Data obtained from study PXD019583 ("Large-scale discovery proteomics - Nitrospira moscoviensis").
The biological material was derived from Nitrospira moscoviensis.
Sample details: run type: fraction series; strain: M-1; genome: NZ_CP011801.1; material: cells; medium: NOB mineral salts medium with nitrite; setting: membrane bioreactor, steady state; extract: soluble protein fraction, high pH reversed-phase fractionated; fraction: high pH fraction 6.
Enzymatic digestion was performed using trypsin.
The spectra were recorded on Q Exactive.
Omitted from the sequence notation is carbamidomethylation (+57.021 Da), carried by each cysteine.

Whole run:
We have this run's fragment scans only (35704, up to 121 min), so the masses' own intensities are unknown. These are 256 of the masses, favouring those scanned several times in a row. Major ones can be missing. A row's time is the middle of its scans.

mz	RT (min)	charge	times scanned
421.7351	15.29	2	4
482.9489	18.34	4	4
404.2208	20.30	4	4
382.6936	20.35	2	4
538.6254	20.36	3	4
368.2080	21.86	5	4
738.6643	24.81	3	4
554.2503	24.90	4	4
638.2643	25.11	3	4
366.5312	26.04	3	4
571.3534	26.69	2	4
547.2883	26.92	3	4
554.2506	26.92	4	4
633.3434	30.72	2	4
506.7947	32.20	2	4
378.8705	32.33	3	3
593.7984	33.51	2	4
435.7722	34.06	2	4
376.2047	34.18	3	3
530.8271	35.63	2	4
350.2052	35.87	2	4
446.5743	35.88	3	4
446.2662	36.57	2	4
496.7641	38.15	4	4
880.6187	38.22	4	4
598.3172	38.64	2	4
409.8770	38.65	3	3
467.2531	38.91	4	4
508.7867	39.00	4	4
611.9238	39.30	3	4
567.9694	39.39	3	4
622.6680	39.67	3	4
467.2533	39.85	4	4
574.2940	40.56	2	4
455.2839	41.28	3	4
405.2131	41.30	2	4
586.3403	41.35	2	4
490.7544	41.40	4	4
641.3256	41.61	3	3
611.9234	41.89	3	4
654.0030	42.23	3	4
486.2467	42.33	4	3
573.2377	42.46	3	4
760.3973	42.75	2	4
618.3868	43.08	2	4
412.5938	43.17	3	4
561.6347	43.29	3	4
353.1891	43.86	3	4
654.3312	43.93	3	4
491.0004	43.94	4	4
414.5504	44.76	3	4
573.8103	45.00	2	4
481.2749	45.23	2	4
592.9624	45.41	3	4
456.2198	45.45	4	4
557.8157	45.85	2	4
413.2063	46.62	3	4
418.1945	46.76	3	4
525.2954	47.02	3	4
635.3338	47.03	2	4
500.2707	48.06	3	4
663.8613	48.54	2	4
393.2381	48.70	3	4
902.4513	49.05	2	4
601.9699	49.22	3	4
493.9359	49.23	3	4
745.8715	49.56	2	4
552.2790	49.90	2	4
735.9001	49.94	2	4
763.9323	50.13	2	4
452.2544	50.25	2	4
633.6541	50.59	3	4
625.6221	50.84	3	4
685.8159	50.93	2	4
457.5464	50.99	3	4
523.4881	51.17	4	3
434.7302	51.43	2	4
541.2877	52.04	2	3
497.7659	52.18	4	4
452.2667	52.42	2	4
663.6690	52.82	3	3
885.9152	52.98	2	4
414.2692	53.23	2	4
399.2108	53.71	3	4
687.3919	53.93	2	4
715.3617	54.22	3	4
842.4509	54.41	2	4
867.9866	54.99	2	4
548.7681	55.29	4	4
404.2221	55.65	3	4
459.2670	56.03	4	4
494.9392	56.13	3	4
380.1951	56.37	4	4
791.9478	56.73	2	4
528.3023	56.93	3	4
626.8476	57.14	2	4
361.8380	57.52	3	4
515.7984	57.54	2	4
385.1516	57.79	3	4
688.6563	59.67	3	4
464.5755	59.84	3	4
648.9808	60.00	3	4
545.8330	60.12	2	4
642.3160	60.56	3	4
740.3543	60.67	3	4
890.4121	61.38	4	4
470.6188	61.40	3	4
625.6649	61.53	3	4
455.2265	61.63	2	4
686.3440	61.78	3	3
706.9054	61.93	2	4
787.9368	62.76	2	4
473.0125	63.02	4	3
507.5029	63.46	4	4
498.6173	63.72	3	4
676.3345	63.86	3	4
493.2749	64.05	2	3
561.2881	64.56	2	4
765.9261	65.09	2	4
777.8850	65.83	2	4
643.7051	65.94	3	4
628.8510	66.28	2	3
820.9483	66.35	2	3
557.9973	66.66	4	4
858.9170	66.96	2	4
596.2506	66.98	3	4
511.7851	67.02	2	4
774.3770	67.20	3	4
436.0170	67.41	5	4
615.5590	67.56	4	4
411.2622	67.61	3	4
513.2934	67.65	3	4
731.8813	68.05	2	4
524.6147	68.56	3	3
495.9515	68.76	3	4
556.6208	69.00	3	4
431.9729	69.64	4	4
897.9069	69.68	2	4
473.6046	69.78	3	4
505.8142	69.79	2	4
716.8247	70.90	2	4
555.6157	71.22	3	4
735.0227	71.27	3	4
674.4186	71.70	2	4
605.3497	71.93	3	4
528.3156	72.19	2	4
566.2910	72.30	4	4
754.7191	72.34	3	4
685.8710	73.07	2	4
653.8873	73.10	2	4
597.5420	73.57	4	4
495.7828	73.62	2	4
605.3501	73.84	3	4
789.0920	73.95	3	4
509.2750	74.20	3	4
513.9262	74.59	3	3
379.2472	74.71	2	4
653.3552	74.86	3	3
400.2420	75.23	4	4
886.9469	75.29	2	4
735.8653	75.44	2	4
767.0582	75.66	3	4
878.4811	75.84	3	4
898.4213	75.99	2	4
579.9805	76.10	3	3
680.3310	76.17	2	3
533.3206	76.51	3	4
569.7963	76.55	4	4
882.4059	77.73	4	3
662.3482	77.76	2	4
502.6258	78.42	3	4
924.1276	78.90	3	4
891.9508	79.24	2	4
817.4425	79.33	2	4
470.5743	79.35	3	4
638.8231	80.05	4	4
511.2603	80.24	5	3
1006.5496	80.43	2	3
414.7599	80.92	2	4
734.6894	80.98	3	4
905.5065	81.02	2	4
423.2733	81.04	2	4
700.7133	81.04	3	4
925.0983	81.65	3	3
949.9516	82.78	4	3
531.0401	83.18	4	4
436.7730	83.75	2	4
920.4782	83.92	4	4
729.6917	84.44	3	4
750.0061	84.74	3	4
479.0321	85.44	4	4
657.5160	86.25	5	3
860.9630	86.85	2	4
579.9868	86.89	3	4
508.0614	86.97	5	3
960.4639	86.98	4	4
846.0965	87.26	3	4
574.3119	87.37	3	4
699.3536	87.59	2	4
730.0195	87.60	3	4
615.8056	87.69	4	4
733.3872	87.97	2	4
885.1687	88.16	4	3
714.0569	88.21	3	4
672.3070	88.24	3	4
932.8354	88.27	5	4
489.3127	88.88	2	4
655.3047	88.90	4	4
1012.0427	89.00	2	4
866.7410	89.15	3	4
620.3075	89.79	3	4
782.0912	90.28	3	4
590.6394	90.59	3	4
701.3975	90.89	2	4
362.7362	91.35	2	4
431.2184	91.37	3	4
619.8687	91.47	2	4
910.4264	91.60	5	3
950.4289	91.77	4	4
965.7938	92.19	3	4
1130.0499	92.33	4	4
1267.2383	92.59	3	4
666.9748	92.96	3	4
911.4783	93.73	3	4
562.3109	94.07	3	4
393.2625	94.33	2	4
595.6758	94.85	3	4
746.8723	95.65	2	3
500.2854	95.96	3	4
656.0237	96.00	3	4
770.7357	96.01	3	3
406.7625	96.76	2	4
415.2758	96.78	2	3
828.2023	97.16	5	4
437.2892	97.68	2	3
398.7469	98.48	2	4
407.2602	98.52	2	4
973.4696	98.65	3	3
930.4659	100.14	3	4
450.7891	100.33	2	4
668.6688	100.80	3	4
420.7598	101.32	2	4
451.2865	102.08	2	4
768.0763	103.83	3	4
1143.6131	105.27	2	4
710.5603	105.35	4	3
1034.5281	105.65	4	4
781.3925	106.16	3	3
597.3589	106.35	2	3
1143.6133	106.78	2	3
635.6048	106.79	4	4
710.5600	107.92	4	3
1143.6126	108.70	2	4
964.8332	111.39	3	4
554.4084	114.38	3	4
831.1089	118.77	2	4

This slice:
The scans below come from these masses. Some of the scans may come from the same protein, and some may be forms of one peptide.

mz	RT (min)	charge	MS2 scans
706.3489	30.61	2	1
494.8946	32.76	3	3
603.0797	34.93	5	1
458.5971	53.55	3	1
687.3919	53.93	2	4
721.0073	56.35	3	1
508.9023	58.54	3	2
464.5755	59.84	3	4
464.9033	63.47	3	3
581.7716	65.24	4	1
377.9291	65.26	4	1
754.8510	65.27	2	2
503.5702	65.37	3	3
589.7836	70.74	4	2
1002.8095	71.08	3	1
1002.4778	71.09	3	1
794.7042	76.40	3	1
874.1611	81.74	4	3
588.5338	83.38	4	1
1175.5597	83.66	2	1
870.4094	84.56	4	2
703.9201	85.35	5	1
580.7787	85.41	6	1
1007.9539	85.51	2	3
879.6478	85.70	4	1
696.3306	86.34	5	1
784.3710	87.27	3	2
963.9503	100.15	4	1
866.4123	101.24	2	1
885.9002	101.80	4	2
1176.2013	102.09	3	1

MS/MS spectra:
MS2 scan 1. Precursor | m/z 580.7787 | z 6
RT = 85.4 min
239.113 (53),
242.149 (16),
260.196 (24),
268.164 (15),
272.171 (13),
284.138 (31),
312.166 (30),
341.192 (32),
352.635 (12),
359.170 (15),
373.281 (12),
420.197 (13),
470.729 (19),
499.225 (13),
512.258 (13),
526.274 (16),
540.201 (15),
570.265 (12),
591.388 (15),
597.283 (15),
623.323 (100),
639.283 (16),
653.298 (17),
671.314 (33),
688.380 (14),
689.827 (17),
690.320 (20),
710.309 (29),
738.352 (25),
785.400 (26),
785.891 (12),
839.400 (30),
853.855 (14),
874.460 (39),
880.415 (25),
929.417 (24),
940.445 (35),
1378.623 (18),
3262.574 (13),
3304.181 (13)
Best candidate: AGTWTATPWSGAGLAVHTGEDPFNITTDPNAHGK at M+2, less likely, 30% / AGTWTATPWSGAGIAVHTGEDPFNITTDPNAHGK at M+2, less likely, 30%
Leucine and isoleucine cannot be told apart here.
Source protein: Putative Nitrite oxidoreductase, alpha subunit (NITMOv2_4538, A0A0K2GJY5), if the peptide is right
Explained peaks for the leading candidate: internal AGL at 242.149 | y_6 2+ at 312.166 | y_3 at 341.192 | internal WTA at 359.170 | internal PNAH at 420.197 | y_9 2+ at 470.729 | b_5-H2O at 499.225 | y_5 at 526.274 | b_6-H2O at 570.265 | y_6 at 623.323 | b_7-H2O at 671.314 | y_7 at 738.352 | y_8 at 839.400 | y_9 at 940.445

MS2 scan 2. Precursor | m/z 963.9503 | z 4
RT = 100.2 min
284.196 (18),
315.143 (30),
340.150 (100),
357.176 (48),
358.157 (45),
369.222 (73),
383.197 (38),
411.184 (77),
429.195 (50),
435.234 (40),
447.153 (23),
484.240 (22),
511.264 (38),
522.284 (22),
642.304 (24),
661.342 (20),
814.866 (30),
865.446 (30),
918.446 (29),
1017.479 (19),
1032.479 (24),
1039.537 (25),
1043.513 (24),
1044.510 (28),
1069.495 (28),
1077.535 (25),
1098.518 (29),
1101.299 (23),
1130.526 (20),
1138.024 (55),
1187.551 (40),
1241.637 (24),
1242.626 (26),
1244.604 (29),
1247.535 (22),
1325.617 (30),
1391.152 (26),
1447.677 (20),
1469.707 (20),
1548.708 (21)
Best candidate: EIDAMPVWQ(+0.98)MYLVHFQDYDLDTTHQICRTPK at M+1, about even, 45% / EIDAMPVWQMYLVHFQDYDLDTTHQICRTPK at M+2, about even, 45%
The 1 Da shift has two readings: isotope or deamidation.
Source protein: Putative Nitrite oxidoreductase, alpha subunit (NITMOv2_4538, A0A0K2GJY5)
Explained peaks for the leading candidate: b_3-H2O at 340.150 | b_3 at 358.157 | b_4-H2O at 411.184 | b_4 at 429.195 | y_8-H2O 2+ at 511.264 | y_5 at 661.342 | y_8 at 1039.537 | y_17 2+ at 1069.495 | y_18 2+ at 1138.024 | y_19 2+ at 1187.551 | y_10 at 1241.637 | y_21 2+ at 1325.617 | y_22 2+ at 1391.152 | y_24 2+ at 1548.708

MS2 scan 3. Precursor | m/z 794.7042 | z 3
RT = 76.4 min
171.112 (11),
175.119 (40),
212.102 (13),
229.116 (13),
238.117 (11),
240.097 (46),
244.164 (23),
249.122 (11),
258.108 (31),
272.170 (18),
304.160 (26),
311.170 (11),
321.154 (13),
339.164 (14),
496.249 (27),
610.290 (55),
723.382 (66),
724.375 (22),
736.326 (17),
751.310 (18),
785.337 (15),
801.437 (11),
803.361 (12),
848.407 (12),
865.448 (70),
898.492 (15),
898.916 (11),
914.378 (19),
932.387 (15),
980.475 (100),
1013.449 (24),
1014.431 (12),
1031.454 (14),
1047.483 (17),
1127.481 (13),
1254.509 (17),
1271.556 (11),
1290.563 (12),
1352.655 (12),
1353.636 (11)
Best candidate: EQVGW(+31.99)HYVNSGIDAALNGTYR, about even, 40%
Source protein: Putative Nitrite oxidoreductase, alpha subunit (NITMOv2_4538, A0A0K2GJY5), if the peptide is right
Explained peaks: internal GI at 171.112 | y_1 at 175.119 | internal ID at 229.116 | b_2-H2O at 240.097 | b_2 at 258.108 | y_2-NH3 at 321.154 | b_3-H2O at 339.164 | y_4 at 496.249 | y_5 at 610.290 | y_6 at 723.382 | b_6-H2O at 751.310 | y_8 at 865.448 | b_7-H2O at 914.378 | b_7 at 932.387 | y_9 at 980.475 | b_8-H2O at 1013.449 | b_8-NH3 at 1014.431 | b_8 at 1031.454 | b_9-H2O at 1127.481

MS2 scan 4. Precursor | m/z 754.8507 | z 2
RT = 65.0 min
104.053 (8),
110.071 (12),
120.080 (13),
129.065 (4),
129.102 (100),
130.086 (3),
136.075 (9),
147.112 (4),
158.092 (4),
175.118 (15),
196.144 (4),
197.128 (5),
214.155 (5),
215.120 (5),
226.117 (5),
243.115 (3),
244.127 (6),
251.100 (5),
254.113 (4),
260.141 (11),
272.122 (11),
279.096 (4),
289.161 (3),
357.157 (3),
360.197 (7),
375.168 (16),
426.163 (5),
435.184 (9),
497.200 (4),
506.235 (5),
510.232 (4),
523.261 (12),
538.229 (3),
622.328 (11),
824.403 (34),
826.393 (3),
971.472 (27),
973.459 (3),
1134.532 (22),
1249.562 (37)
Best candidate: MKDYFAMVYANR, almost certain, 99%
Source protein: Putative Nitrite oxidoreductase, alpha subunit (NITMOv2_4538, A0A0K2GJY5)
Explained peaks: imm M at 104.053 | imm F at 120.080 | imm Y at 136.075 | y_1-NH3 at 158.092 | y_1 at 175.118 | b_2-NH3 at 243.115 | internal KD at 244.127 | internal DY-CO at 251.100 | b_2 at 260.141 | internal DY at 279.096 | y_2 at 289.161 | b_3-H2O at 357.157 | y_3 at 360.197 | b_3 at 375.168 | internal DYF at 426.163 | b_7-H2O 2+ at 435.184 | internal DYFA at 497.200 | y_4-NH3 at 506.235 | a_4 at 510.232 | y_4 at 523.261 | b_4 at 538.229 | y_5 at 622.328 | y_7 at 824.403 | y_8 at 971.472 | y_9 at 1134.532 | y_10 at 1249.562

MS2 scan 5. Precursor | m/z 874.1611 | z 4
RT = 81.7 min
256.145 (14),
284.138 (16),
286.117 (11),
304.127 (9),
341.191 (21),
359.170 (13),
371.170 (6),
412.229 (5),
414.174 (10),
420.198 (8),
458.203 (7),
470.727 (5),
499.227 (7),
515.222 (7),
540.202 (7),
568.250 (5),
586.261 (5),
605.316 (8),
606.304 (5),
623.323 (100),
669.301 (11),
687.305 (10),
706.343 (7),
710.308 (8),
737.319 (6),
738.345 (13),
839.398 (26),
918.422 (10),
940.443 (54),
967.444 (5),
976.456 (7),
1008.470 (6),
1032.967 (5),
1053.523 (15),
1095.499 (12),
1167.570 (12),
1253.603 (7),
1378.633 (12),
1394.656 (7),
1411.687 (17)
Best candidate: AGTW(+15.99)TATPWSGAGLAVHTGEDPFNITTDPNAHGK, less likely, 20% / AGTW(+15.99)TATPWSGAGIAVHTGEDPFNITTDPNAHGK, less likely, 20%
Leucine and isoleucine cannot be told apart here.
Source protein: Putative Nitrite oxidoreductase, alpha subunit (NITMOv2_4538, A0A0K2GJY5), if the peptide is right
Explained peaks for the leading candidate: internal PW-CO at 256.145 | internal PW at 284.138 | internal TW(+15.99)-H2O at 286.117 | internal TW(+15.99) at 304.127 | y_3 at 341.191 | internal PFN at 359.170 | internal PWS at 371.170 | y_4 at 412.229 | b_4-H2O at 414.174 | y_8 2+ at 420.198 | y_9 2+ at 470.727 | internal PWSGA at 499.227 | b_5-H2O at 515.222 | b_6-H2O at 586.261 | y_6-NH3 at 606.304 | y_6 at 623.323 | b_7-H2O at 687.305 | y_13 2+ at 706.343 | y_7 at 738.345 | y_8 at 839.398 | y_9 at 940.443 | y_18-NH3 2+ at 967.444 | b_21-H2O 2+ at 1032.967 | y_10 at 1053.523 | y_11 at 1167.570 | y_25 2+ at 1253.603 | b_27 2+ at 1378.633 | y_13-NH3 at 1394.656 | y_13 at 1411.687

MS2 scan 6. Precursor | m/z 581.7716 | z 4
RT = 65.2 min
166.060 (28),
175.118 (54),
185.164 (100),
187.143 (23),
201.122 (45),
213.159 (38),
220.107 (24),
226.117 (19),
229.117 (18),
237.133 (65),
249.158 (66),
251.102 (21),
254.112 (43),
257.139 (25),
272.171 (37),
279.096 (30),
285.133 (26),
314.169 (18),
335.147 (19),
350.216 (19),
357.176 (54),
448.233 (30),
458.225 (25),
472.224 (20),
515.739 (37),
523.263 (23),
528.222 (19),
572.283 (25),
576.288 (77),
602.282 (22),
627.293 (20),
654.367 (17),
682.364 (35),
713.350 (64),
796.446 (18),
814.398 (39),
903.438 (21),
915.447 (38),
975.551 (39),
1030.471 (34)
Best candidate: YLVHFQDYDLDTTHQICR, almost certain, 99%
Source protein: Putative Nitrite oxidoreductase, alpha subunit (NITMOv2_4538, A0A0K2GJY5)
Explained peaks: y_1 at 175.118 | internal LV-CO at 185.164 | internal DL-CO at 201.122 | internal LV at 213.159 | internal DL at 229.117 | internal VH at 237.133 | a_2 at 249.158 | internal DY-CO at 251.102 | internal HF-CO at 257.139 | internal DY at 279.096 | internal HF at 285.133 | y_2 at 335.147 | internal LVH at 350.216 | y_5 2+ at 357.176 | y_3 at 448.233 | y_7 2+ at 458.225 | y_8 2+ at 515.739 | internal HFQD at 528.222 | y_9 2+ at 572.283 | y_4 at 576.288 | y_5 at 713.350 | y_6 at 814.398 | b_7 at 903.438 | y_7 at 915.447 | y_8 at 1030.471

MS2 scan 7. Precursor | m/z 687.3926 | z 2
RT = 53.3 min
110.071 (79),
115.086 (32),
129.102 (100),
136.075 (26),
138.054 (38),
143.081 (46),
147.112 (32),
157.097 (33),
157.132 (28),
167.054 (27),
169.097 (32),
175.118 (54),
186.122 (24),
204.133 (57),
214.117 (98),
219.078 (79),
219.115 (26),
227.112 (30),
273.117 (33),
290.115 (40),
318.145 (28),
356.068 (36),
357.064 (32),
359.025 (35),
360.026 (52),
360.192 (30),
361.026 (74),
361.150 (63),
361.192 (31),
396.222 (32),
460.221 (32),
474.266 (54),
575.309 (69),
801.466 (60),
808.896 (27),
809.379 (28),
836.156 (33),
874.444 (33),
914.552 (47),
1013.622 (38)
Best candidate: AAAM(+15.99)VLIITGNVGK, almost certain, 99%
Source protein: Putative Nitrite oxidoreductase, alpha subunit (NITMOv2_4538, A0A0K2GJY5)
Explained peaks: a_2 at 115.086 | y_1-H2O at 129.102 | b_2 at 143.081 | y_1 at 147.112 | a_3 at 186.122 | y_2 at 204.133 | b_3 at 214.117 | internal TGN at 273.117 | internal AAM(+15.99) at 290.115 | internal AM(+15.99)V at 318.145 | internal M(+15.99)VL at 360.192 | b_4 at 361.150 | b_5-CH4SO at 396.222 | b_5 at 460.221 | y_5 at 474.266 | y_6 at 575.309 | y_8 at 801.466 | y_9 at 914.552 | y_10 at 1013.622

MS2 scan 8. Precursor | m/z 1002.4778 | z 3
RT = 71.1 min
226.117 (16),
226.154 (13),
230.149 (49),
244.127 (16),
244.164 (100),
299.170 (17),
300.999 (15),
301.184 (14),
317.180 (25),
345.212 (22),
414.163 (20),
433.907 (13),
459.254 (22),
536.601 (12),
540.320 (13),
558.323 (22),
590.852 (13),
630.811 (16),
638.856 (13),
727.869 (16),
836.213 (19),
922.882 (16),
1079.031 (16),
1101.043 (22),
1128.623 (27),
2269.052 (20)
Best candidate: TKSYYYGEEVGYWNHGDTALIVNTPK, highly likely, 90%
Source protein: Putative Nitrite oxidoreductase, alpha subunit (NITMOv2_4538, A0A0K2GJY5)
Explained peaks: y_2-H2O at 226.154 | b_2 at 230.149 | y_2 at 244.164 | b_3-H2O at 299.170 | b_3 at 317.180 | y_3 at 345.212 | internal SYY at 414.163 | y_4 at 459.254 | y_5 at 558.323 | y_11 at 1128.623

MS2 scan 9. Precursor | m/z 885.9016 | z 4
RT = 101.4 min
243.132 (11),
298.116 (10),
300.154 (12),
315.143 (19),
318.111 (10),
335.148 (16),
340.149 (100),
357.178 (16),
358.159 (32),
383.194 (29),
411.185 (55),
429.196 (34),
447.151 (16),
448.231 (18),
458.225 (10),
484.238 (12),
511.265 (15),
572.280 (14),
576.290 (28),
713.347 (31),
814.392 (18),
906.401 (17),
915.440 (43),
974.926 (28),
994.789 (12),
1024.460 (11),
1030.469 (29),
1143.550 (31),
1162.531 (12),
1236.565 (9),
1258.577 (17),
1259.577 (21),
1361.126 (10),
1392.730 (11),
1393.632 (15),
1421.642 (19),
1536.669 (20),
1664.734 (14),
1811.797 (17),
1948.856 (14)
Compared with scan 6, this peptide measures about 1216.52 Da heavier. Recurring here: that scan's y_4, y_5, y_5 2+, y_6, y_7, y_7 2+, y_8 and y_9 2+.
Best candidate: EIDAMPVWQM(+15.99)YLVHFQDYDLDTTHQICR, highly likely, 85% / EIDAM(+15.99)PVWQMYLVHFQDYDLDTTHQICR, less likely, 15%
The site of the modification is ambiguous.
Source protein: Putative Nitrite oxidoreductase, alpha subunit (NITMOv2_4538, A0A0K2GJY5)
Explained peaks for the leading candidate: b_2 at 243.132 | internal IDA at 300.154 | internal WQ at 315.143 | internal DAM at 318.111 | y_2 at 335.148 | b_3-H2O at 340.149 | y_5 2+ at 357.178 | b_3 at 358.159 | b_4-H2O at 411.185 | b_4 at 429.196 | y_3 at 448.231 | y_7 2+ at 458.225 | internal PVWQ at 511.265 | y_9 2+ at 572.280 | y_4 at 576.290 | y_5 at 713.347 | y_6 at 814.392 | y_14 2+ at 906.401 | y_7 at 915.440 | y_15 2+ at 974.926 | y_16 2+ at 1024.460 | y_8 at 1030.469 | y_9 at 1143.550 | y_18 2+ at 1162.531 | y_10 at 1258.577 | y_10 13C at 1259.577 | y_11 at 1421.642 | y_12 at 1536.669 | y_13 at 1664.734 | y_14 at 1811.797 | y_15 at 1948.856

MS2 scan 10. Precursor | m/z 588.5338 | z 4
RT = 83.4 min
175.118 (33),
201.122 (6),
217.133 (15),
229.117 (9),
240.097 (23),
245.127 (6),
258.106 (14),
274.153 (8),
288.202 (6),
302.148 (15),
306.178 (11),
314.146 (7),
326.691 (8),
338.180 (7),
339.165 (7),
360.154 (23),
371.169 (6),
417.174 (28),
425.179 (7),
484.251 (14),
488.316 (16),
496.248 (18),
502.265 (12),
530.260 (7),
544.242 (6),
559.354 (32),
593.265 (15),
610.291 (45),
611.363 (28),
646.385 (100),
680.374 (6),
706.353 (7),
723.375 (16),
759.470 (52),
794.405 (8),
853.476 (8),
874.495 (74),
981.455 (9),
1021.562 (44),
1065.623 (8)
Best candidate: EQVGWHYVNSGIDAALNGTYR at M+1, highly likely, 90%
Source protein: Putative Nitrite oxidoreductase, alpha subunit (NITMOv2_4538, A0A0K2GJY5)
Explained peaks: y_1 at 175.118 | b_2-H2O at 240.097 | b_2 at 258.106 | y_2 at 338.180 | b_3-H2O at 339.165 | y_4 at 496.248 | y_5-NH3 at 593.265 | y_5 at 610.291 | y_6-NH3 at 706.353 | y_6 at 723.375 | y_7 at 794.405 | b_8-H2O at 981.455

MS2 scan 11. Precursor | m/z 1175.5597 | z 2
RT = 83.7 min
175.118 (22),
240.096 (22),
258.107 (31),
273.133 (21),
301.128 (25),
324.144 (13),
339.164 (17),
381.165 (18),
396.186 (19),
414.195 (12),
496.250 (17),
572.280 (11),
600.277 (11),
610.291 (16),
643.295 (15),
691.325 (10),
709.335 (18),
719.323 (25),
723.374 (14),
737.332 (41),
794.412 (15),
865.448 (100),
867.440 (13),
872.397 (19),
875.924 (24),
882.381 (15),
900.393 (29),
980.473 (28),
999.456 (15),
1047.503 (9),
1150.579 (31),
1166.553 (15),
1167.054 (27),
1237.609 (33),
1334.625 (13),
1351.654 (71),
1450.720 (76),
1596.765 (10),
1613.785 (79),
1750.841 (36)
Best candidate: EQVGWHYVNSGIDAALNGTYR, almost certain, 99%
Source protein: Putative Nitrite oxidoreductase, alpha subunit (NITMOv2_4538, A0A0K2GJY5)
Explained peaks: y_1 at 175.118 | b_2-H2O at 240.096 | b_2 at 258.107 | internal HY-CO at 273.133 | internal HY at 301.128 | internal WH at 324.144 | b_3-H2O at 339.164 | internal GWH at 381.165 | b_4-H2O at 396.186 | b_4 at 414.195 | y_4 at 496.250 | a_5 at 572.280 | b_5 at 600.277 | y_5 at 610.291 | a_6 at 709.335 | b_6-H2O at 719.323 | y_6 at 723.374 | b_6 at 737.332 | y_7 at 794.412 | y_8 at 865.448 | a_7 at 872.397 | y_16 2+ at 875.924 | b_7-H2O at 882.381 | b_7 at 900.393 | y_9 at 980.473 | b_8 at 999.456 | y_11 at 1150.579 | p-H2O 2+ at 1166.553 | p-NH3 2+ at 1167.054 | y_12 at 1237.609 | y_13-NH3 at 1334.625 | y_13 at 1351.654 | y_14 at 1450.720 | y_15-NH3 at 1596.765 | y_15 at 1613.785 | y_16 at 1750.841

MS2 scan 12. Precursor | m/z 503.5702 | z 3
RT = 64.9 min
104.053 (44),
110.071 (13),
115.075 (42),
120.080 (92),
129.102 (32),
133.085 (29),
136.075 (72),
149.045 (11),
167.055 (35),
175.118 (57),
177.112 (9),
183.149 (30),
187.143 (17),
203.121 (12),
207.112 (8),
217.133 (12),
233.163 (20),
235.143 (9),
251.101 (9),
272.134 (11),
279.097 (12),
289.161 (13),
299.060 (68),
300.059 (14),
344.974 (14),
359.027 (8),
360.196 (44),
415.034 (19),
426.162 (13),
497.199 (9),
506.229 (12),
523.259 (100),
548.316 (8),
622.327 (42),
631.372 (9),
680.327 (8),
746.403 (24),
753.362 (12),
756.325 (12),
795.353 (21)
Same neutral mass as scan 4, in a different charge state and at about the same time. Recurring here: scan 4's y_1, y_2, y_3, y_4 and y_5.
Best candidate: MKDYFAMVYANR, almost certain, 99%
Source protein: Putative Nitrite oxidoreductase, alpha subunit (NITMOv2_4538, A0A0K2GJY5)
Explained peaks: imm M at 104.053 | imm F at 120.080 | imm Y at 136.075 | y_1 at 175.118 | internal DY-CO at 251.101 | y_2-NH3 at 272.134 | internal DY at 279.097 | y_2 at 289.161 | y_3 at 360.196 | internal DYF at 426.162 | internal DYFA at 497.199 | y_4-NH3 at 506.229 | y_4 at 523.259 | y_5 at 622.327 | y_11-H2O 2+ at 680.327 | y_6 at 753.362

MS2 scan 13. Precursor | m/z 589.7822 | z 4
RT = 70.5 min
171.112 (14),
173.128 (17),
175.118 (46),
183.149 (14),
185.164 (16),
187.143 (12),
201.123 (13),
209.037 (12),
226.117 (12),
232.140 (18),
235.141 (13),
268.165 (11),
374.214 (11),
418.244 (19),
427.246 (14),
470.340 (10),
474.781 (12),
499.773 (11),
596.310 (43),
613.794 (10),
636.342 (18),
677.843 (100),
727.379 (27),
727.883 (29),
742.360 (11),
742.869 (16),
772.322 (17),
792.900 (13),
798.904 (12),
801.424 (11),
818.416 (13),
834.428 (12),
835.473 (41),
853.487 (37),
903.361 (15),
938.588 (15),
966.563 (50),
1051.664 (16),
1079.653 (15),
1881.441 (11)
Best candidate: M(+15.99)KDYFAMVYANRVDVYAQR, highly likely, 90%
Source protein: Putative Nitrite oxidoreductase, alpha subunit (NITMOv2_4538, A0A0K2GJY5)
Explained peaks: y_1 at 175.118 | y_3 at 374.214 | y_10 2+ at 596.310 | y_5 at 636.342 | y_11 2+ at 677.843 | y_12 2+ at 727.379 | y_12 2+ 13C at 727.883 | b_6 at 772.322 | y_13 2+ at 792.900 | b_7 at 903.361

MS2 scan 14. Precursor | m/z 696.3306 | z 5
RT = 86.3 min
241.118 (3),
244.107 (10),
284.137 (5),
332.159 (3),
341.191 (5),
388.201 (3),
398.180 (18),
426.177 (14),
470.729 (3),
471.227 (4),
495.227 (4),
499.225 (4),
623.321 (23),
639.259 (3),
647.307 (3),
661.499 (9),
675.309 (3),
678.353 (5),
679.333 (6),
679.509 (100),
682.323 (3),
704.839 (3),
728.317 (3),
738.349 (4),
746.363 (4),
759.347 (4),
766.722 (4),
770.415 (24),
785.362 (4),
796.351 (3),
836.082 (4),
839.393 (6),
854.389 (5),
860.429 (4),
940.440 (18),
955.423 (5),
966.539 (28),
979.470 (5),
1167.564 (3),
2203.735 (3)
Best candidate: AGTWTATPWSGAGLAVHTGEDPFNITTDPNAHGK, less likely, 30% / AGTWTATPWSGAGIAVHTGEDPFNITTDPNAHGK, less likely, 30%
Leucine and isoleucine cannot be told apart here.
Source protein: Putative Nitrite oxidoreductase, alpha subunit (NITMOv2_4538, A0A0K2GJY5), if the peptide is right
Explained peaks for the leading candidate: y_3 at 341.191 | b_4-H2O at 398.180 | y_9 2+ at 470.729 | y_13 3+ at 471.227 | b_5-H2O at 499.225 | y_6 at 623.321 | y_7 at 738.349 | y_8 at 839.393 | y_9 at 940.440 | y_11 at 1167.564

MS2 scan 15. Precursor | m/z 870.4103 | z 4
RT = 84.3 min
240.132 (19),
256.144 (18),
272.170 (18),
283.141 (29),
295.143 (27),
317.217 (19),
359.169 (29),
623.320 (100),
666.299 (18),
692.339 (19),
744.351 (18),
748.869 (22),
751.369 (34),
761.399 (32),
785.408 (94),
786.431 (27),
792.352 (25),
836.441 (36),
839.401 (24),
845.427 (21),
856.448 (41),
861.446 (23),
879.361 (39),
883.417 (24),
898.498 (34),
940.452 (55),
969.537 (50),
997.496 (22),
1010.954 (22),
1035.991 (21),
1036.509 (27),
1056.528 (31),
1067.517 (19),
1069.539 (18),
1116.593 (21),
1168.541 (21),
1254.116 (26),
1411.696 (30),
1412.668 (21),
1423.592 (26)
Best candidate: AGTWTATPWSGAGLAVHTGEDPFN(+0.98)ITTDPNAHGK, less likely, 20% / AGTWTATPWSGAGIAVHTGEDPFN(+0.98)ITTDPNAHGK, less likely, 20% / AGTWTATPWSGAGLAVHTGEDPFNITTDPNAHGK at M+1, less likely, 10%
Source protein: Putative Nitrite oxidoreductase, alpha subunit (NITMOv2_4538, A0A0K2GJY5), if the peptide is right
Explained peaks for the leading candidate: internal PNA at 283.141 | internal WTA at 359.169 | y_6 at 623.320 | y_8 at 839.401 | y_9 at 940.452 | y_10-NH3 at 1036.509 | y_11 at 1168.541 | y_25 2+ at 1254.116 | y_13 at 1412.668

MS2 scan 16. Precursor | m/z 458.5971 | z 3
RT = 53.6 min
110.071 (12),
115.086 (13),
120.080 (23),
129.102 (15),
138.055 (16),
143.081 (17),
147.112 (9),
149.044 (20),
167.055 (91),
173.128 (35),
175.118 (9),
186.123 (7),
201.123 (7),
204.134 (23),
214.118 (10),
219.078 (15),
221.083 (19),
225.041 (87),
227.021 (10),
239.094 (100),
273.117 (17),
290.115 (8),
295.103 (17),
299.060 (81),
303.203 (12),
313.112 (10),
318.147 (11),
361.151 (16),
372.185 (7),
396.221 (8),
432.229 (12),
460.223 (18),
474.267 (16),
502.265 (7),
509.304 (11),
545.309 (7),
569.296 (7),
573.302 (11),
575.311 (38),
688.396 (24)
Same neutral mass as scan 7, at another charge and at about the same time. The peaks in common include scan 7's b_2, b_3, b_4, b_5, y_1, y_2, y_5 and y_6.
Best candidate: AAAM(+15.99)VLIITGNVGK, almost certain, 99%
Source protein: Putative Nitrite oxidoreductase, alpha subunit (NITMOv2_4538, A0A0K2GJY5)
Explained peaks: a_2 at 115.086 | y_1-H2O at 129.102 | b_2 at 143.081 | y_1 at 147.112 | a_3 at 186.123 | y_2 at 204.134 | b_3 at 214.118 | internal TGN at 273.117 | internal AAM(+15.99) at 290.115 | y_3 at 303.203 | internal AM(+15.99)V at 318.147 | b_4 at 361.151 | internal TGNV at 372.185 | b_5-CH4SO at 396.221 | a_5 at 432.229 | b_5 at 460.223 | y_5 at 474.267 | b_6-CH4SO at 509.304 | a_6 at 545.309 | b_6 at 573.302 | y_6 at 575.311 | y_7 at 688.396

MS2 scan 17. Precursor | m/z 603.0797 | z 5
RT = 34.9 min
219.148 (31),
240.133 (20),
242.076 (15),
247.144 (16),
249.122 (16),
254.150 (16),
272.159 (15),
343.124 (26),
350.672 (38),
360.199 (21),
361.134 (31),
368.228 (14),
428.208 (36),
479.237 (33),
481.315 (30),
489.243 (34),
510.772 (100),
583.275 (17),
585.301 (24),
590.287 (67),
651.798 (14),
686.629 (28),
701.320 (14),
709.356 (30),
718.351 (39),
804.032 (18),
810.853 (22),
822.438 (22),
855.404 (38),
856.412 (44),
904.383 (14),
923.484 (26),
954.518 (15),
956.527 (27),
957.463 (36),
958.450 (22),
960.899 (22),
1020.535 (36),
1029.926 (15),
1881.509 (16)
Best candidate: DSGTIKPAAIHNGEGTCHYFHQTENAR, highly likely, 90%
Source protein: Putative Nitrite oxidoreductase, alpha subunit (NITMOv2_4538, A0A0K2GJY5)
Explained peaks: internal PAA at 240.133 | b_3-H2O at 242.076 | internal GTI-H2O at 254.150 | internal GTI at 272.159 | b_4-H2O at 343.124 | y_6-H2O 2+ at 350.672 | y_3 at 360.199 | b_4 at 361.134 | internal KPAA at 368.228 | y_7 2+ at 428.208 | y_4 at 489.243 | y_9 2+ at 583.275 | y_5 at 590.287 | y_10 2+ at 651.798 | y_17 3+ at 686.629 | y_6-NH3 at 701.320 | y_6 at 718.351 | y_21 3+ at 804.032 | y_13 2+ at 810.853 | y_7 at 855.404 | b_10 at 954.518 | y_16 2+ at 960.899

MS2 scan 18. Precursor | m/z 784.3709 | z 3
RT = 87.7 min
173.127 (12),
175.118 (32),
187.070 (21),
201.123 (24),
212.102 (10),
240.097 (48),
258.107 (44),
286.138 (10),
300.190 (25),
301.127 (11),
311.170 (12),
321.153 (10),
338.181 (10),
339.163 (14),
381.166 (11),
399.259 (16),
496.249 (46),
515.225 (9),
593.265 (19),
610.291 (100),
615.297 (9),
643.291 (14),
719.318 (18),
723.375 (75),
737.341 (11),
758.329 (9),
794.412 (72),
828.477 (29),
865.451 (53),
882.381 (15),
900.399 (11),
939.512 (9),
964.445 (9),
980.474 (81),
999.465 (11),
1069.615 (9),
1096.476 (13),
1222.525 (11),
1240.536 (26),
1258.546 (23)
Compared with scan 11, the neutral mass is about 0.99 Da heavier. Shared peaks include that scan's b_8, y_1, y_4, y_5, y_6, y_7, y_8 and y_9.
Best candidate: EQVGWHYVN(+0.98)SGIDAALNGTYR, almost certain, 98%
Source protein: Putative Nitrite oxidoreductase, alpha subunit (NITMOv2_4538, A0A0K2GJY5)
Explained peaks: y_1 at 175.118 | internal DA at 187.070 | b_2-H2O at 240.097 | b_2 at 258.107 | internal GID at 286.138 | internal HY at 301.127 | y_2-NH3 at 321.153 | y_2 at 338.181 | b_3-H2O at 339.163 | internal GWH at 381.166 | y_4 at 496.249 | internal HYVN(+0.98) at 515.225 | y_5-NH3 at 593.265 | y_5 at 610.291 | b_6-H2O at 719.318 | y_6 at 723.375 | y_7 at 794.412 | y_8 at 865.451 | b_7-H2O at 882.381 | b_7 at 900.399 | y_9 at 980.474 | b_8 at 999.465 | b_9-H2O at 1096.476 | b_11-H2O at 1240.536 | b_11 at 1258.546

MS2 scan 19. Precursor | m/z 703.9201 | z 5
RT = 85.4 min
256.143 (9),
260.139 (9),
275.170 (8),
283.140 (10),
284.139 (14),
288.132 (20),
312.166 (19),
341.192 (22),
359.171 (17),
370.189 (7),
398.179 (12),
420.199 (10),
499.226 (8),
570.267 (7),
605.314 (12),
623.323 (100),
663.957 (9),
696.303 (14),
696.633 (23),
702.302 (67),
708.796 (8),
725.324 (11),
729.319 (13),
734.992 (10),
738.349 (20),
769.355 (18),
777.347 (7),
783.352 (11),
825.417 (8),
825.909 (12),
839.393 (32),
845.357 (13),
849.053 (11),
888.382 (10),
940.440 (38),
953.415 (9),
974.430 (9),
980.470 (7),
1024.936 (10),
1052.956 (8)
Best candidate: AGTWTATPWSGAGLAVHTGEDPFNITTDPNAHGK, carrying a calcium ion in place of two protons (+37.947 Da) at an undetermined site, less likely, 20% / AGTWTATPWSGAGIAVHTGEDPFNITTDPNAHGK, carrying a calcium ion in place of two protons (+37.947 Da) at an undetermined site, less likely, 20%
Leucine and isoleucine cannot be told apart here.
Source protein: Putative Nitrite oxidoreductase, alpha subunit (NITMOv2_4538, A0A0K2GJY5), if the peptide is right
Explained peaks for the leading candidate: internal PW-CO at 256.143 | internal TW-CO at 260.139 | internal PNA at 283.140 | internal PW at 284.139 | internal TW at 288.132 | y_6 2+ at 312.166 | y_3 at 341.192 | internal WTA at 359.171 | b_4-H2O at 398.179 | y_8 2+ at 420.199 | b_5-H2O at 499.226 | b_6-H2O at 570.267 | y_6 at 623.323 | y_19 3+ at 696.633 | y_7 at 738.349 | y_8 at 839.393 | y_9 at 940.440 | b_21 2+ at 1052.956

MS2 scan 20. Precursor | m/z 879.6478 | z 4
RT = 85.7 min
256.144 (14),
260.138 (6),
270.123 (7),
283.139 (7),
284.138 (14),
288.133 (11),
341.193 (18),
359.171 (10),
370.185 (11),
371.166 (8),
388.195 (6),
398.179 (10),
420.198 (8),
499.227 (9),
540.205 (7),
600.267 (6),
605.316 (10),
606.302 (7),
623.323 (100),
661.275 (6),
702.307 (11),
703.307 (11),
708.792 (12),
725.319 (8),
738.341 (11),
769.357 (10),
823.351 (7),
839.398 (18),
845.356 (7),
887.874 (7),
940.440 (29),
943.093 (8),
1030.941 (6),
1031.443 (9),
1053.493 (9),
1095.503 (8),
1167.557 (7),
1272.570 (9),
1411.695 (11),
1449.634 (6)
Best candidate: AGTWTATPWSGAGLAVHTGEDPFNITTDPNAHGK and a calcium ion in place of two protons (+37.947 Da), position not fixed by the fragments, less likely, 20% / AGTWTATPWSGAGIAVHTGEDPFNITTDPNAHGK + a calcium ion in place of two protons (+37.947 Da) (site open), less likely, 20%
Leucine and isoleucine cannot be told apart here.
Source protein: Putative Nitrite oxidoreductase, alpha subunit (NITMOv2_4538, A0A0K2GJY5), if the peptide is right
Explained peaks for the leading candidate: internal PW-CO at 256.144 | internal TW-CO at 260.138 | internal TW-H2O at 270.123 | internal PNA at 283.139 | internal PW at 284.138 | internal TW at 288.133 | y_3 at 341.193 | internal WTA at 359.171 | b_4-H2O at 398.179 | y_8 2+ at 420.198 | b_5-H2O at 499.227 | y_6-NH3 at 606.302 | y_6 at 623.323 | y_7 at 738.341 | y_8 at 839.398 | y_9 at 940.440 | y_27 3+ at 943.093 | y_11 at 1167.557 | y_25 2+ at 1272.570 | y_13 at 1411.695

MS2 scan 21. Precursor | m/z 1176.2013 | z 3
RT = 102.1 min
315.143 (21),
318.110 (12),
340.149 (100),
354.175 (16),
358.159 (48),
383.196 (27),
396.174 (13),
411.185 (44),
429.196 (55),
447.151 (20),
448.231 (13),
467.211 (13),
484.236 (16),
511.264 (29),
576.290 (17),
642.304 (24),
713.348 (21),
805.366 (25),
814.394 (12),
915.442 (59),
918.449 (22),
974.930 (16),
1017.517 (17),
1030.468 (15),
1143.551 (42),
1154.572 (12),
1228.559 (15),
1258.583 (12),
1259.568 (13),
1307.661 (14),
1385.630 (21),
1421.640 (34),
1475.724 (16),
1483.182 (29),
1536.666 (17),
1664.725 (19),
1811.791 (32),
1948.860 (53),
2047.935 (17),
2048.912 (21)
Best candidate: EIDAMPVWQMYLVHFQDYDLDTTHQICR at M+2, almost certain, 98%
Source protein: Putative Nitrite oxidoreductase, alpha subunit (NITMOv2_4538, A0A0K2GJY5)
Explained peaks: internal WQ at 315.143 | internal DAM at 318.110 | b_3-H2O at 340.149 | b_3 at 358.159 | b_4-H2O at 411.185 | b_4 at 429.196 | y_3 at 448.231 | internal PVWQ at 511.264 | y_4 at 576.290 | internal PVWQM at 642.304 | y_5 at 713.348 | internal PVWQMY at 805.366 | y_6 at 814.394 | y_7 at 915.442 | y_15 2+ at 974.930 | y_8 at 1030.468 | y_9 at 1143.551 | y_10 at 1258.583 | y_11 at 1421.640 | y_23 2+ at 1483.182 | y_12 at 1536.666 | y_13 at 1664.725 | y_14 at 1811.791 | y_15 at 1948.860 | y_16 at 2047.935

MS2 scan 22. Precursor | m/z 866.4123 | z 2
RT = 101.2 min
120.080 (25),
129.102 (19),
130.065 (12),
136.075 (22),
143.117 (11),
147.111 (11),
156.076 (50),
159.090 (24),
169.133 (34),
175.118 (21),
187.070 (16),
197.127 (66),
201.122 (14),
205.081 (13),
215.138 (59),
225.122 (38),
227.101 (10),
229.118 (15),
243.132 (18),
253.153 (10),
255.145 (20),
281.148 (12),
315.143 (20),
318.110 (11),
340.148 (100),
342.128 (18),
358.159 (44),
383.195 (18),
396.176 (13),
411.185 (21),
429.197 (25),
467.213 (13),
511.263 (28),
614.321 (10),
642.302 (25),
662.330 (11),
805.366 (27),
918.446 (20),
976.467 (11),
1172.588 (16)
Relative to scan 9, the neutral mass is about 1808.77 Da lighter. Recurring here: scan 9's b_2, b_3 and b_4.
Best candidate: EIDAMPVWQMYLVH, almost certain, 99%
Source protein: Putative Nitrite oxidoreductase, alpha subunit (NITMOv2_4538, A0A0K2GJY5)
Explained peaks: imm Y at 136.075 | y_1 at 156.076 | imm W at 159.090 | internal PV-CO at 169.133 | internal DA at 187.070 | internal PV at 197.127 | internal ID-CO at 201.122 | a_2 at 215.138 | b_2-H2O at 225.122 | internal ID at 229.118 | b_2 at 243.132 | y_2 at 255.145 | internal WQ at 315.143 | internal DAM at 318.110 | b_3-H2O at 340.148 | b_3 at 358.159 | b_4-H2O at 411.185 | b_4 at 429.197 | internal PVWQ at 511.263 | internal PVWQM at 642.302 | y_5 at 662.330 | internal PVWQMY at 805.366 | y_7 at 976.467 | y_9 at 1172.588

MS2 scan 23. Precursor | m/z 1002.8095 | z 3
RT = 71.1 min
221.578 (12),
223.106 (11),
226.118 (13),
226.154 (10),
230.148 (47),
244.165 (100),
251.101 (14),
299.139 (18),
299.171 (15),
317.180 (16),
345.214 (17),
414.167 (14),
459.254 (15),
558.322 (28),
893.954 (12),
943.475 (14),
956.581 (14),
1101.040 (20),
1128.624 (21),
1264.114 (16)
Compared with scan 8, the neutral mass is about 1.00 Da heavier. The peaks in common include that scan's b_2, b_3, y_2, y_3, y_4, y_5 and y_11.
Best candidate: TKSYYYGEEVGYWN(+0.98)HGDTALIVNTPK, about even, 60% / TKSYYYGEEVGYWNHGDTALIVNTPK at M+1, less likely, 20%
The 1 Da shift has two readings: isotope or deamidation.
Source protein: Putative Nitrite oxidoreductase, alpha subunit (NITMOv2_4538, A0A0K2GJY5), if the peptide is right
Explained peaks for the leading candidate: internal SY-CO at 223.106 | y_2-H2O at 226.154 | b_2 at 230.148 | y_2 at 244.165 | internal SY at 251.101 | b_3-H2O at 299.171 | b_3 at 317.180 | y_3 at 345.214 | internal SYY at 414.167 | y_4 at 459.254 | y_5 at 558.322 | y_16 2+ at 893.954 | y_17 2+ at 943.475 | y_9 at 956.581 | y_20 2+ at 1101.040 | y_11 at 1128.624 | y_22 2+ at 1264.114

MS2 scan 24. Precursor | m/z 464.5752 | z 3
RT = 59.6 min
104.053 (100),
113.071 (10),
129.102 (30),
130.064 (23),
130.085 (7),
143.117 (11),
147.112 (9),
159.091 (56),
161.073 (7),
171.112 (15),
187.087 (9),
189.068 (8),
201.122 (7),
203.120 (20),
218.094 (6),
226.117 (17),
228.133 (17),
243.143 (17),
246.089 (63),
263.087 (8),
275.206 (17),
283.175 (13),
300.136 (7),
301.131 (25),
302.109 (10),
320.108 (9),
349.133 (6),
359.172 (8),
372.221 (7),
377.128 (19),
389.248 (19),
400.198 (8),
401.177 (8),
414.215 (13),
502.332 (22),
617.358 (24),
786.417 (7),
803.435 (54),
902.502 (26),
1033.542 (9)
Best candidate: LGGMMVWDLNKK, almost certain, 99%
Source protein: Putative Nitrite oxidoreductase, alpha subunit (NITMOv2_4538, A0A0K2GJY5)
Explained peaks: imm M at 104.053 | y_1-H2O at 129.102 | y_1-NH3 at 130.085 | a_2 at 143.117 | y_1 at 147.112 | imm W at 159.091 | internal GM-CO at 161.073 | b_2 at 171.112 | internal GM at 189.068 | b_3 at 228.133 | internal NK at 243.143 | internal GGM at 246.089 | internal MM at 263.087 | y_2 at 275.206 | internal GMM at 320.108 | b_4 at 359.172 | y_3-NH3 at 372.221 | internal GGMM at 377.128 | y_3 at 389.248 | internal VWD at 401.177 | y_4 at 502.332 | y_5 at 617.358 | y_6-NH3 at 786.417 | y_6 at 803.435 | y_7 at 902.502 | y_8 at 1033.542

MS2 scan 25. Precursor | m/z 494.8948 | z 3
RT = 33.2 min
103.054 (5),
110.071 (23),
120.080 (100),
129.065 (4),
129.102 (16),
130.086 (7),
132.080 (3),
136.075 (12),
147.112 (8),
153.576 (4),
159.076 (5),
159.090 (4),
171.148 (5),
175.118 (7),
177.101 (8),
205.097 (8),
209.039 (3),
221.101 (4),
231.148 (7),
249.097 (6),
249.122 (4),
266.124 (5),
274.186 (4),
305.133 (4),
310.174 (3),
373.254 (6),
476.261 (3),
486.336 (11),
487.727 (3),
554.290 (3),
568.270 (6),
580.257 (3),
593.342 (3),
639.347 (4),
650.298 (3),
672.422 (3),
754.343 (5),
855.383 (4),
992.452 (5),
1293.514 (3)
Best candidate: no peptide assigned

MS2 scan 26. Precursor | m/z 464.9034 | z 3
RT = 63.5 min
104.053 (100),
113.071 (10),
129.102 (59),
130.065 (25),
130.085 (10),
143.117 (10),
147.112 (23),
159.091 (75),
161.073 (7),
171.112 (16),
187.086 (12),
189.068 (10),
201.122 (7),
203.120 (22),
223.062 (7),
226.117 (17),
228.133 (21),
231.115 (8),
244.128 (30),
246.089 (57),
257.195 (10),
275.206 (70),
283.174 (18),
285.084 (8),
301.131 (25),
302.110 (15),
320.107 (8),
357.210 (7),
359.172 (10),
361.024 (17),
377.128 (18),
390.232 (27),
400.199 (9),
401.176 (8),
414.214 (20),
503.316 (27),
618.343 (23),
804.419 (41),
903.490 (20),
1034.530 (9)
Relative to scan 24, this peptide measures about 0.98 Da heavier. Shared peaks include that scan's b_2, b_3, b_4, y_1 and y_2. Moved by the same mass: scan 24's y_3 to 390.232, y_4 to 503.316, y_5 to 618.343, y_6 to 804.419, y_7 to 903.490.
Best candidate: LGGMMVWDLN(+0.98)KK, almost certain, 99%
Source protein: Putative Nitrite oxidoreductase, alpha subunit (NITMOv2_4538, A0A0K2GJY5)
Explained peaks: imm M at 104.053 | y_1-H2O at 129.102 | y_1-NH3 at 130.085 | a_2 at 143.117 | y_1 at 147.112 | imm W at 159.091 | internal GM-CO at 161.073 | b_2 at 171.112 | internal GM at 189.068 | internal MV-CO at 203.120 | b_3 at 228.133 | internal MV at 231.115 | internal N(+0.98)K at 244.128 | internal GGM at 246.089 | y_2-H2O at 257.195 | y_2 at 275.206 | internal WD at 302.110 | internal GMM at 320.107 | internal LN(+0.98)K at 357.210 | b_4 at 359.172 | internal GGMM at 377.128 | y_3 at 390.232 | y_4 at 503.316 | y_5 at 618.343 | y_6 at 804.419 | y_7 at 903.490 | y_8 at 1034.530

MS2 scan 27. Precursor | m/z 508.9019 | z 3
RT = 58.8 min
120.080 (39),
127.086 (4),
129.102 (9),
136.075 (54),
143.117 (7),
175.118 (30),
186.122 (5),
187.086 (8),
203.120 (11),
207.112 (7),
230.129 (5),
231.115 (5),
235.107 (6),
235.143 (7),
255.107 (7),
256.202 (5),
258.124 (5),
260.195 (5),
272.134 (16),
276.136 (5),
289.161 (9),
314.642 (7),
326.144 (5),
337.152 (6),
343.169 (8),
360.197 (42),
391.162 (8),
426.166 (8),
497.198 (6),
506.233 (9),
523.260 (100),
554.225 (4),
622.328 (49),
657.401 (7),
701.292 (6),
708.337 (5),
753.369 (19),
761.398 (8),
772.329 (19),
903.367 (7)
Against scan 12, this peptide measures about 16.00 Da heavier. Recurring here: scan 12's y_1, y_2, y_3, y_4, y_5 and y_6.
Best candidate: M(+15.99)KDYFAMVYANR, almost certain, 99%
Source protein: Putative Nitrite oxidoreductase, alpha subunit (NITMOv2_4538, A0A0K2GJY5)
Explained peaks: imm F at 120.080 | imm Y at 136.075 | y_1 at 175.118 | internal MV-CO at 203.120 | internal YA-CO at 207.112 | internal MV at 231.115 | internal YA at 235.107 | b_2-H2O at 258.124 | y_2-NH3 at 272.134 | b_2 at 276.136 | y_2 at 289.161 | y_3-NH3 at 343.169 | y_3 at 360.197 | b_3 at 391.162 | internal DYF at 426.166 | internal DYFA at 497.198 | y_4-NH3 at 506.233 | y_4 at 523.260 | b_4 at 554.225 | y_5 at 622.328 | b_5 at 701.292 | y_6 at 753.369 | b_6 at 772.329 | b_7 at 903.367

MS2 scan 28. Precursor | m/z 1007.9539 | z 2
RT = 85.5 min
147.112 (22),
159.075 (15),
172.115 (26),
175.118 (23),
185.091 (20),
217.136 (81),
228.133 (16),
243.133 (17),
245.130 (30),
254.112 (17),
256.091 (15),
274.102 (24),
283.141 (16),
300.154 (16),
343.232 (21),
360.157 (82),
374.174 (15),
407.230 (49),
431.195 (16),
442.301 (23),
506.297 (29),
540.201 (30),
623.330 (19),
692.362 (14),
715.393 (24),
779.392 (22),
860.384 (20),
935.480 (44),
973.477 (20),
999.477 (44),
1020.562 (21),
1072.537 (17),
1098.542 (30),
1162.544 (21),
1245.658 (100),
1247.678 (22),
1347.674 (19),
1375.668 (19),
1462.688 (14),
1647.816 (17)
Best candidate: MLDASSTFYGYSADVM(+15.99)LK, almost certain, 99%
Source protein: Putative Nitrite oxidoreductase, alpha subunit (NITMOv2_4538, A0A0K2GJY5)
Explained peaks: y_1 at 147.112 | a_2 at 217.136 | b_2 at 245.130 | internal DAS-H2O at 256.091 | internal DAS at 274.102 | internal LDA at 300.154 | y_3-CH4SO at 343.232 | b_3 at 360.157 | y_3 at 407.230 | b_4 at 431.195 | y_4-CH4SO at 442.301 | y_4 at 506.297 | y_6 at 692.362 | y_7-CH4SO at 715.393 | y_7 at 779.392 | y_9-CH4SO at 935.480 | y_9 at 999.477 | y_10-CH4SO at 1098.542 | y_10 at 1162.544

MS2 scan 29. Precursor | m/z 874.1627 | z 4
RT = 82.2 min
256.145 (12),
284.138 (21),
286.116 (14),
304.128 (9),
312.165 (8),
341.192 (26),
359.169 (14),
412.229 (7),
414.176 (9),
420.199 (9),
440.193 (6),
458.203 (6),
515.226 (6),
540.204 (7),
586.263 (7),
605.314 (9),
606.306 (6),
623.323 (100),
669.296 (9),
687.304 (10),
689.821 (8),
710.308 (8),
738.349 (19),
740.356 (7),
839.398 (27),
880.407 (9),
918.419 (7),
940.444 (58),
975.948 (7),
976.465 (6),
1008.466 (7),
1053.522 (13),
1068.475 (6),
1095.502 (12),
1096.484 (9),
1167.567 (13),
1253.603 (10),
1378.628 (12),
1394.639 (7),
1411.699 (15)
Best candidate: AGTW(+15.99)TATPWSGAGLAVHTGEDPFNITTDPNAHGK, about even, 40%
Source protein: Putative Nitrite oxidoreductase, alpha subunit (NITMOv2_4538, A0A0K2GJY5), if the peptide is right
Explained peaks: internal PW-CO at 256.145 | internal PW at 284.138 | internal TW(+15.99)-H2O at 286.116 | internal TW(+15.99) at 304.128 | y_6 2+ at 312.165 | y_3 at 341.192 | internal PFN at 359.169 | y_4 at 412.229 | b_4-H2O at 414.176 | y_8 2+ at 420.199 | b_5-H2O at 515.226 | b_6-H2O at 586.263 | y_6 at 623.323 | b_7-H2O at 687.304 | y_7 at 738.349 | y_8 at 839.398 | y_9 at 940.444 | y_18 2+ at 975.948 | y_10 at 1053.522 | y_11 at 1167.567 | y_25 2+ at 1253.603 | b_27 2+ at 1378.628 | y_13 at 1411.699

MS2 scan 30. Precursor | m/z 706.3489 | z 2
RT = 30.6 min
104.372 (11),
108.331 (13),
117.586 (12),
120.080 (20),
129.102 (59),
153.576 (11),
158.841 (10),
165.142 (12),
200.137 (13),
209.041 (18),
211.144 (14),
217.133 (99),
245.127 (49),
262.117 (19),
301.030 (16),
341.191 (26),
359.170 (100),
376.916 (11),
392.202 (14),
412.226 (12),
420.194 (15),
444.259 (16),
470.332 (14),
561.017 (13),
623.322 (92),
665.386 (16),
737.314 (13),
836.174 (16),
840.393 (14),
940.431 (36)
Best candidate: PFNITTDPNAHGK, almost certain, 99%
Source protein: Putative Nitrite oxidoreductase, alpha subunit (NITMOv2_4538, A0A0K2GJY5)
Explained peaks: imm F at 120.080 | y_1-H2O at 129.102 | a_2 at 217.133 | b_2 at 245.127 | internal FN at 262.117 | y_3 at 341.191 | b_3 at 359.170 | y_4 at 412.226 | internal PNAH at 420.194 | y_6 at 623.322

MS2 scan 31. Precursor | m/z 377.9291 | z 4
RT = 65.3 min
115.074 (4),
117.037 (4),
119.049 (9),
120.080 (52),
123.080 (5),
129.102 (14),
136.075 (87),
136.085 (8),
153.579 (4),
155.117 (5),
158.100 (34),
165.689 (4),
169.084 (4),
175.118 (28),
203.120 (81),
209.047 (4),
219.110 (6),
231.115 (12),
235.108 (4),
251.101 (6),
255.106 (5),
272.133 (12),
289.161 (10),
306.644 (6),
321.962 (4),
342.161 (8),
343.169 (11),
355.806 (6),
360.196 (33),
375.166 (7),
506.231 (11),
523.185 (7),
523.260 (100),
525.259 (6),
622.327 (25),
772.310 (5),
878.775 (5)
Same neutral mass as scan 4, at another charge and at about the same time. Recurring here: scan 4's b_3, y_1, y_2, y_3, y_4 and y_5.
Best candidate: MKDYFAMVYANR, almost certain, 99%
Source protein: Putative Nitrite oxidoreductase, alpha subunit (NITMOv2_4538, A0A0K2GJY5)
Explained peaks: imm F at 120.080 | imm Y at 136.075 | y_1 at 175.118 | internal MV-CO at 203.120 | internal FA at 219.110 | internal MV at 231.115 | internal YA at 235.108 | y_2-NH3 at 272.133 | y_2 at 289.161 | y_3-NH3 at 343.169 | y_3 at 360.196 | b_3 at 375.166 | y_4-NH3 at 506.231 | y_4 at 523.260 | y_5 at 622.327

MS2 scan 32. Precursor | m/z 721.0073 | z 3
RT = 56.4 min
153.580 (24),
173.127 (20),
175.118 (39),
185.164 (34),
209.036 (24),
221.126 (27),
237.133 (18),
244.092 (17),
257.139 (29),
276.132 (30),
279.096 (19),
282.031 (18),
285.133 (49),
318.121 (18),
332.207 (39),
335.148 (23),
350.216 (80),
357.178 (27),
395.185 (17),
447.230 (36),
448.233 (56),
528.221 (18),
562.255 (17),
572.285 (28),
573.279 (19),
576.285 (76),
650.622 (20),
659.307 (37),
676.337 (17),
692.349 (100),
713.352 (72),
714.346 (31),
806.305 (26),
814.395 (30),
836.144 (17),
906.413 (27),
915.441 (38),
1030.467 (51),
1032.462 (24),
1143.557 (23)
Compared with scan 6, the neutral mass is about 163.06 Da lighter. Shared peaks include scan 6's y_3, y_4, y_5, y_5 2+, y_6, y_7, y_8 and y_9 2+.
Best candidate: LVHFQDYDLDTTHQICR, almost certain, 99%
Source protein: Putative Nitrite oxidoreductase, alpha subunit (NITMOv2_4538, A0A0K2GJY5)
Explained peaks: y_1 at 175.118 | a_2 at 185.164 | internal VH at 237.133 | internal QD at 244.092 | internal HF-CO at 257.139 | internal FQ at 276.132 | internal DY at 279.096 | internal HF at 285.133 | y_2-NH3 at 318.121 | b_3-H2O at 332.207 | y_2 at 335.148 | b_3 at 350.216 | y_5 2+ at 357.178 | y_3 at 448.233 | internal HFQD at 528.221 | y_9 2+ at 572.285 | y_4 at 576.285 | y_5 at 713.352 | y_6 at 814.395 | y_14 2+ at 906.413 | y_7 at 915.441 | y_8 at 1030.467 | y_9 at 1143.557

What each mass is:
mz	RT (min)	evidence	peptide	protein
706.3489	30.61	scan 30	PFNITTDPNAHGK	Putative Nitrite oxidoreductase, alpha subunit (A0A0K2GJY5)
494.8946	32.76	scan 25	unlabelled	-
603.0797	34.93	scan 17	DSGTIKPAAIHNGEGTCHYFHQTENAR	Putative Nitrite oxidoreductase, alpha subunit (A0A0K2GJY5)
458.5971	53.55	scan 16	AAAM(+15.99)VLIITGNVGK	Putative Nitrite oxidoreductase, alpha subunit (A0A0K2GJY5)
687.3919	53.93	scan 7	AAAM(+15.99)VLIITGNVGK	Putative Nitrite oxidoreductase, alpha subunit (A0A0K2GJY5)
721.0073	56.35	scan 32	LVHFQDYDLDTTHQICR	Putative Nitrite oxidoreductase, alpha subunit (A0A0K2GJY5)
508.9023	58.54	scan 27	M(+15.99)KDYFAMVYANR	Putative Nitrite oxidoreductase, alpha subunit (A0A0K2GJY5)
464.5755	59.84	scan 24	LGGMMVWDLNKK	Putative Nitrite oxidoreductase, alpha subunit (A0A0K2GJY5)
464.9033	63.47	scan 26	LGGMMVWDLN(+0.98)KK	Putative Nitrite oxidoreductase, alpha subunit (A0A0K2GJY5)
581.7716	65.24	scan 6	YLVHFQDYDLDTTHQICR	Putative Nitrite oxidoreductase, alpha subunit (A0A0K2GJY5)
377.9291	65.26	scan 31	MKDYFAMVYANR	Putative Nitrite oxidoreductase, alpha subunit (A0A0K2GJY5)
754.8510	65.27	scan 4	MKDYFAMVYANR	Putative Nitrite oxidoreductase, alpha subunit (A0A0K2GJY5)
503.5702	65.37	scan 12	MKDYFAMVYANR	Putative Nitrite oxidoreductase, alpha subunit (A0A0K2GJY5)
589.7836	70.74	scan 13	M(+15.99)KDYFAMVYANRVDVYAQR	Putative Nitrite oxidoreductase, alpha subunit (A0A0K2GJY5)
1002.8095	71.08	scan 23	TKSYYYGEEVGYWN(+0.98)HGDTALIVNTPK (uncertain)	Putative Nitrite oxidoreductase, alpha subunit (A0A0K2GJY5), if the peptide is right
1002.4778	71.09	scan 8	TKSYYYGEEVGYWNHGDTALIVNTPK	Putative Nitrite oxidoreductase, alpha subunit (A0A0K2GJY5)
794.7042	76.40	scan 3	EQVGW(+31.99)HYVNSGIDAALNGTYR (only a guess)	Putative Nitrite oxidoreductase, alpha subunit (A0A0K2GJY5), if the peptide is right
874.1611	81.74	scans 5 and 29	AGTW(+15.99)TATPWSGAGLAVHTGEDPFNITTDPNAHGK (only a guess)	Putative Nitrite oxidoreductase, alpha subunit (A0A0K2GJY5), if the peptide is right
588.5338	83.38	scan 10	EQVGWHYVNSGIDAALNGTYR at M+1	Putative Nitrite oxidoreductase, alpha subunit (A0A0K2GJY5)
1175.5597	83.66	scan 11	EQVGWHYVNSGIDAALNGTYR	Putative Nitrite oxidoreductase, alpha subunit (A0A0K2GJY5)
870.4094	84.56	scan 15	AGTWTATPWSGAGLAVHTGEDPFN(+0.98)ITTDPNAHGK (only a guess)	Putative Nitrite oxidoreductase, alpha subunit (A0A0K2GJY5), if the peptide is right
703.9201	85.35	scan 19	AGTWTATPWSGAGLAVHTGEDPFNITTDPNAHGK + a calcium ion in place of two protons (+37.947 Da) (site open) (only a guess)	Putative Nitrite oxidoreductase, alpha subunit (A0A0K2GJY5), if the peptide is right
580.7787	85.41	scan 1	AGTWTATPWSGAGLAVHTGEDPFNITTDPNAHGK at M+2 (only a guess)	Putative Nitrite oxidoreductase, alpha subunit (A0A0K2GJY5), if the peptide is right
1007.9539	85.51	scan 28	MLDASSTFYGYSADVM(+15.99)LK	Putative Nitrite oxidoreductase, alpha subunit (A0A0K2GJY5)
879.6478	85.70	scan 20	AGTWTATPWSGAGLAVHTGEDPFNITTDPNAHGK, carrying a calcium ion in place of two protons (+37.947 Da) at an undetermined site (only a guess)	Putative Nitrite oxidoreductase, alpha subunit (A0A0K2GJY5), if the peptide is right
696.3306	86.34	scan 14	AGTWTATPWSGAGLAVHTGEDPFNITTDPNAHGK (only a guess)	Putative Nitrite oxidoreductase, alpha subunit (A0A0K2GJY5), if the peptide is right
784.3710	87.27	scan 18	EQVGWHYVN(+0.98)SGIDAALNGTYR	Putative Nitrite oxidoreductase, alpha subunit (A0A0K2GJY5)
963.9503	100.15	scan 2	EIDAMPVWQ(+0.98)MYLVHFQDYDLDTTHQICRTPK at M+1 (uncertain)	Putative Nitrite oxidoreductase, alpha subunit (A0A0K2GJY5)
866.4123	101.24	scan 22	EIDAMPVWQMYLVH	Putative Nitrite oxidoreductase, alpha subunit (A0A0K2GJY5)
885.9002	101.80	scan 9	EIDAMPVWQM(+15.99)YLVHFQDYDLDTTHQICR (site uncertain)	Putative Nitrite oxidoreductase, alpha subunit (A0A0K2GJY5)
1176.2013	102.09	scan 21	EIDAMPVWQMYLVHFQDYDLDTTHQICR at M+2	Putative Nitrite oxidoreductase, alpha subunit (A0A0K2GJY5)

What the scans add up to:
- Scans 2, 4, 6, 7, 8, 9, 10, 11, 12, 13, 16, 17, 18, 21, 22, 24, 26, 27, 28, 30, 31 and 32: 14 peptides of Putative Nitrite oxidoreductase, alpha subunit (NITMOv2_4538, A0A0K2GJY5). These scans cover residues 429-440, 448-468, 476-506, 515-555, 590-602, 606-631 and 754-790 of its 1145 residues. Scans 1, 3, 5, 14, 15, 19, 20, 23 and 29 may belong here too.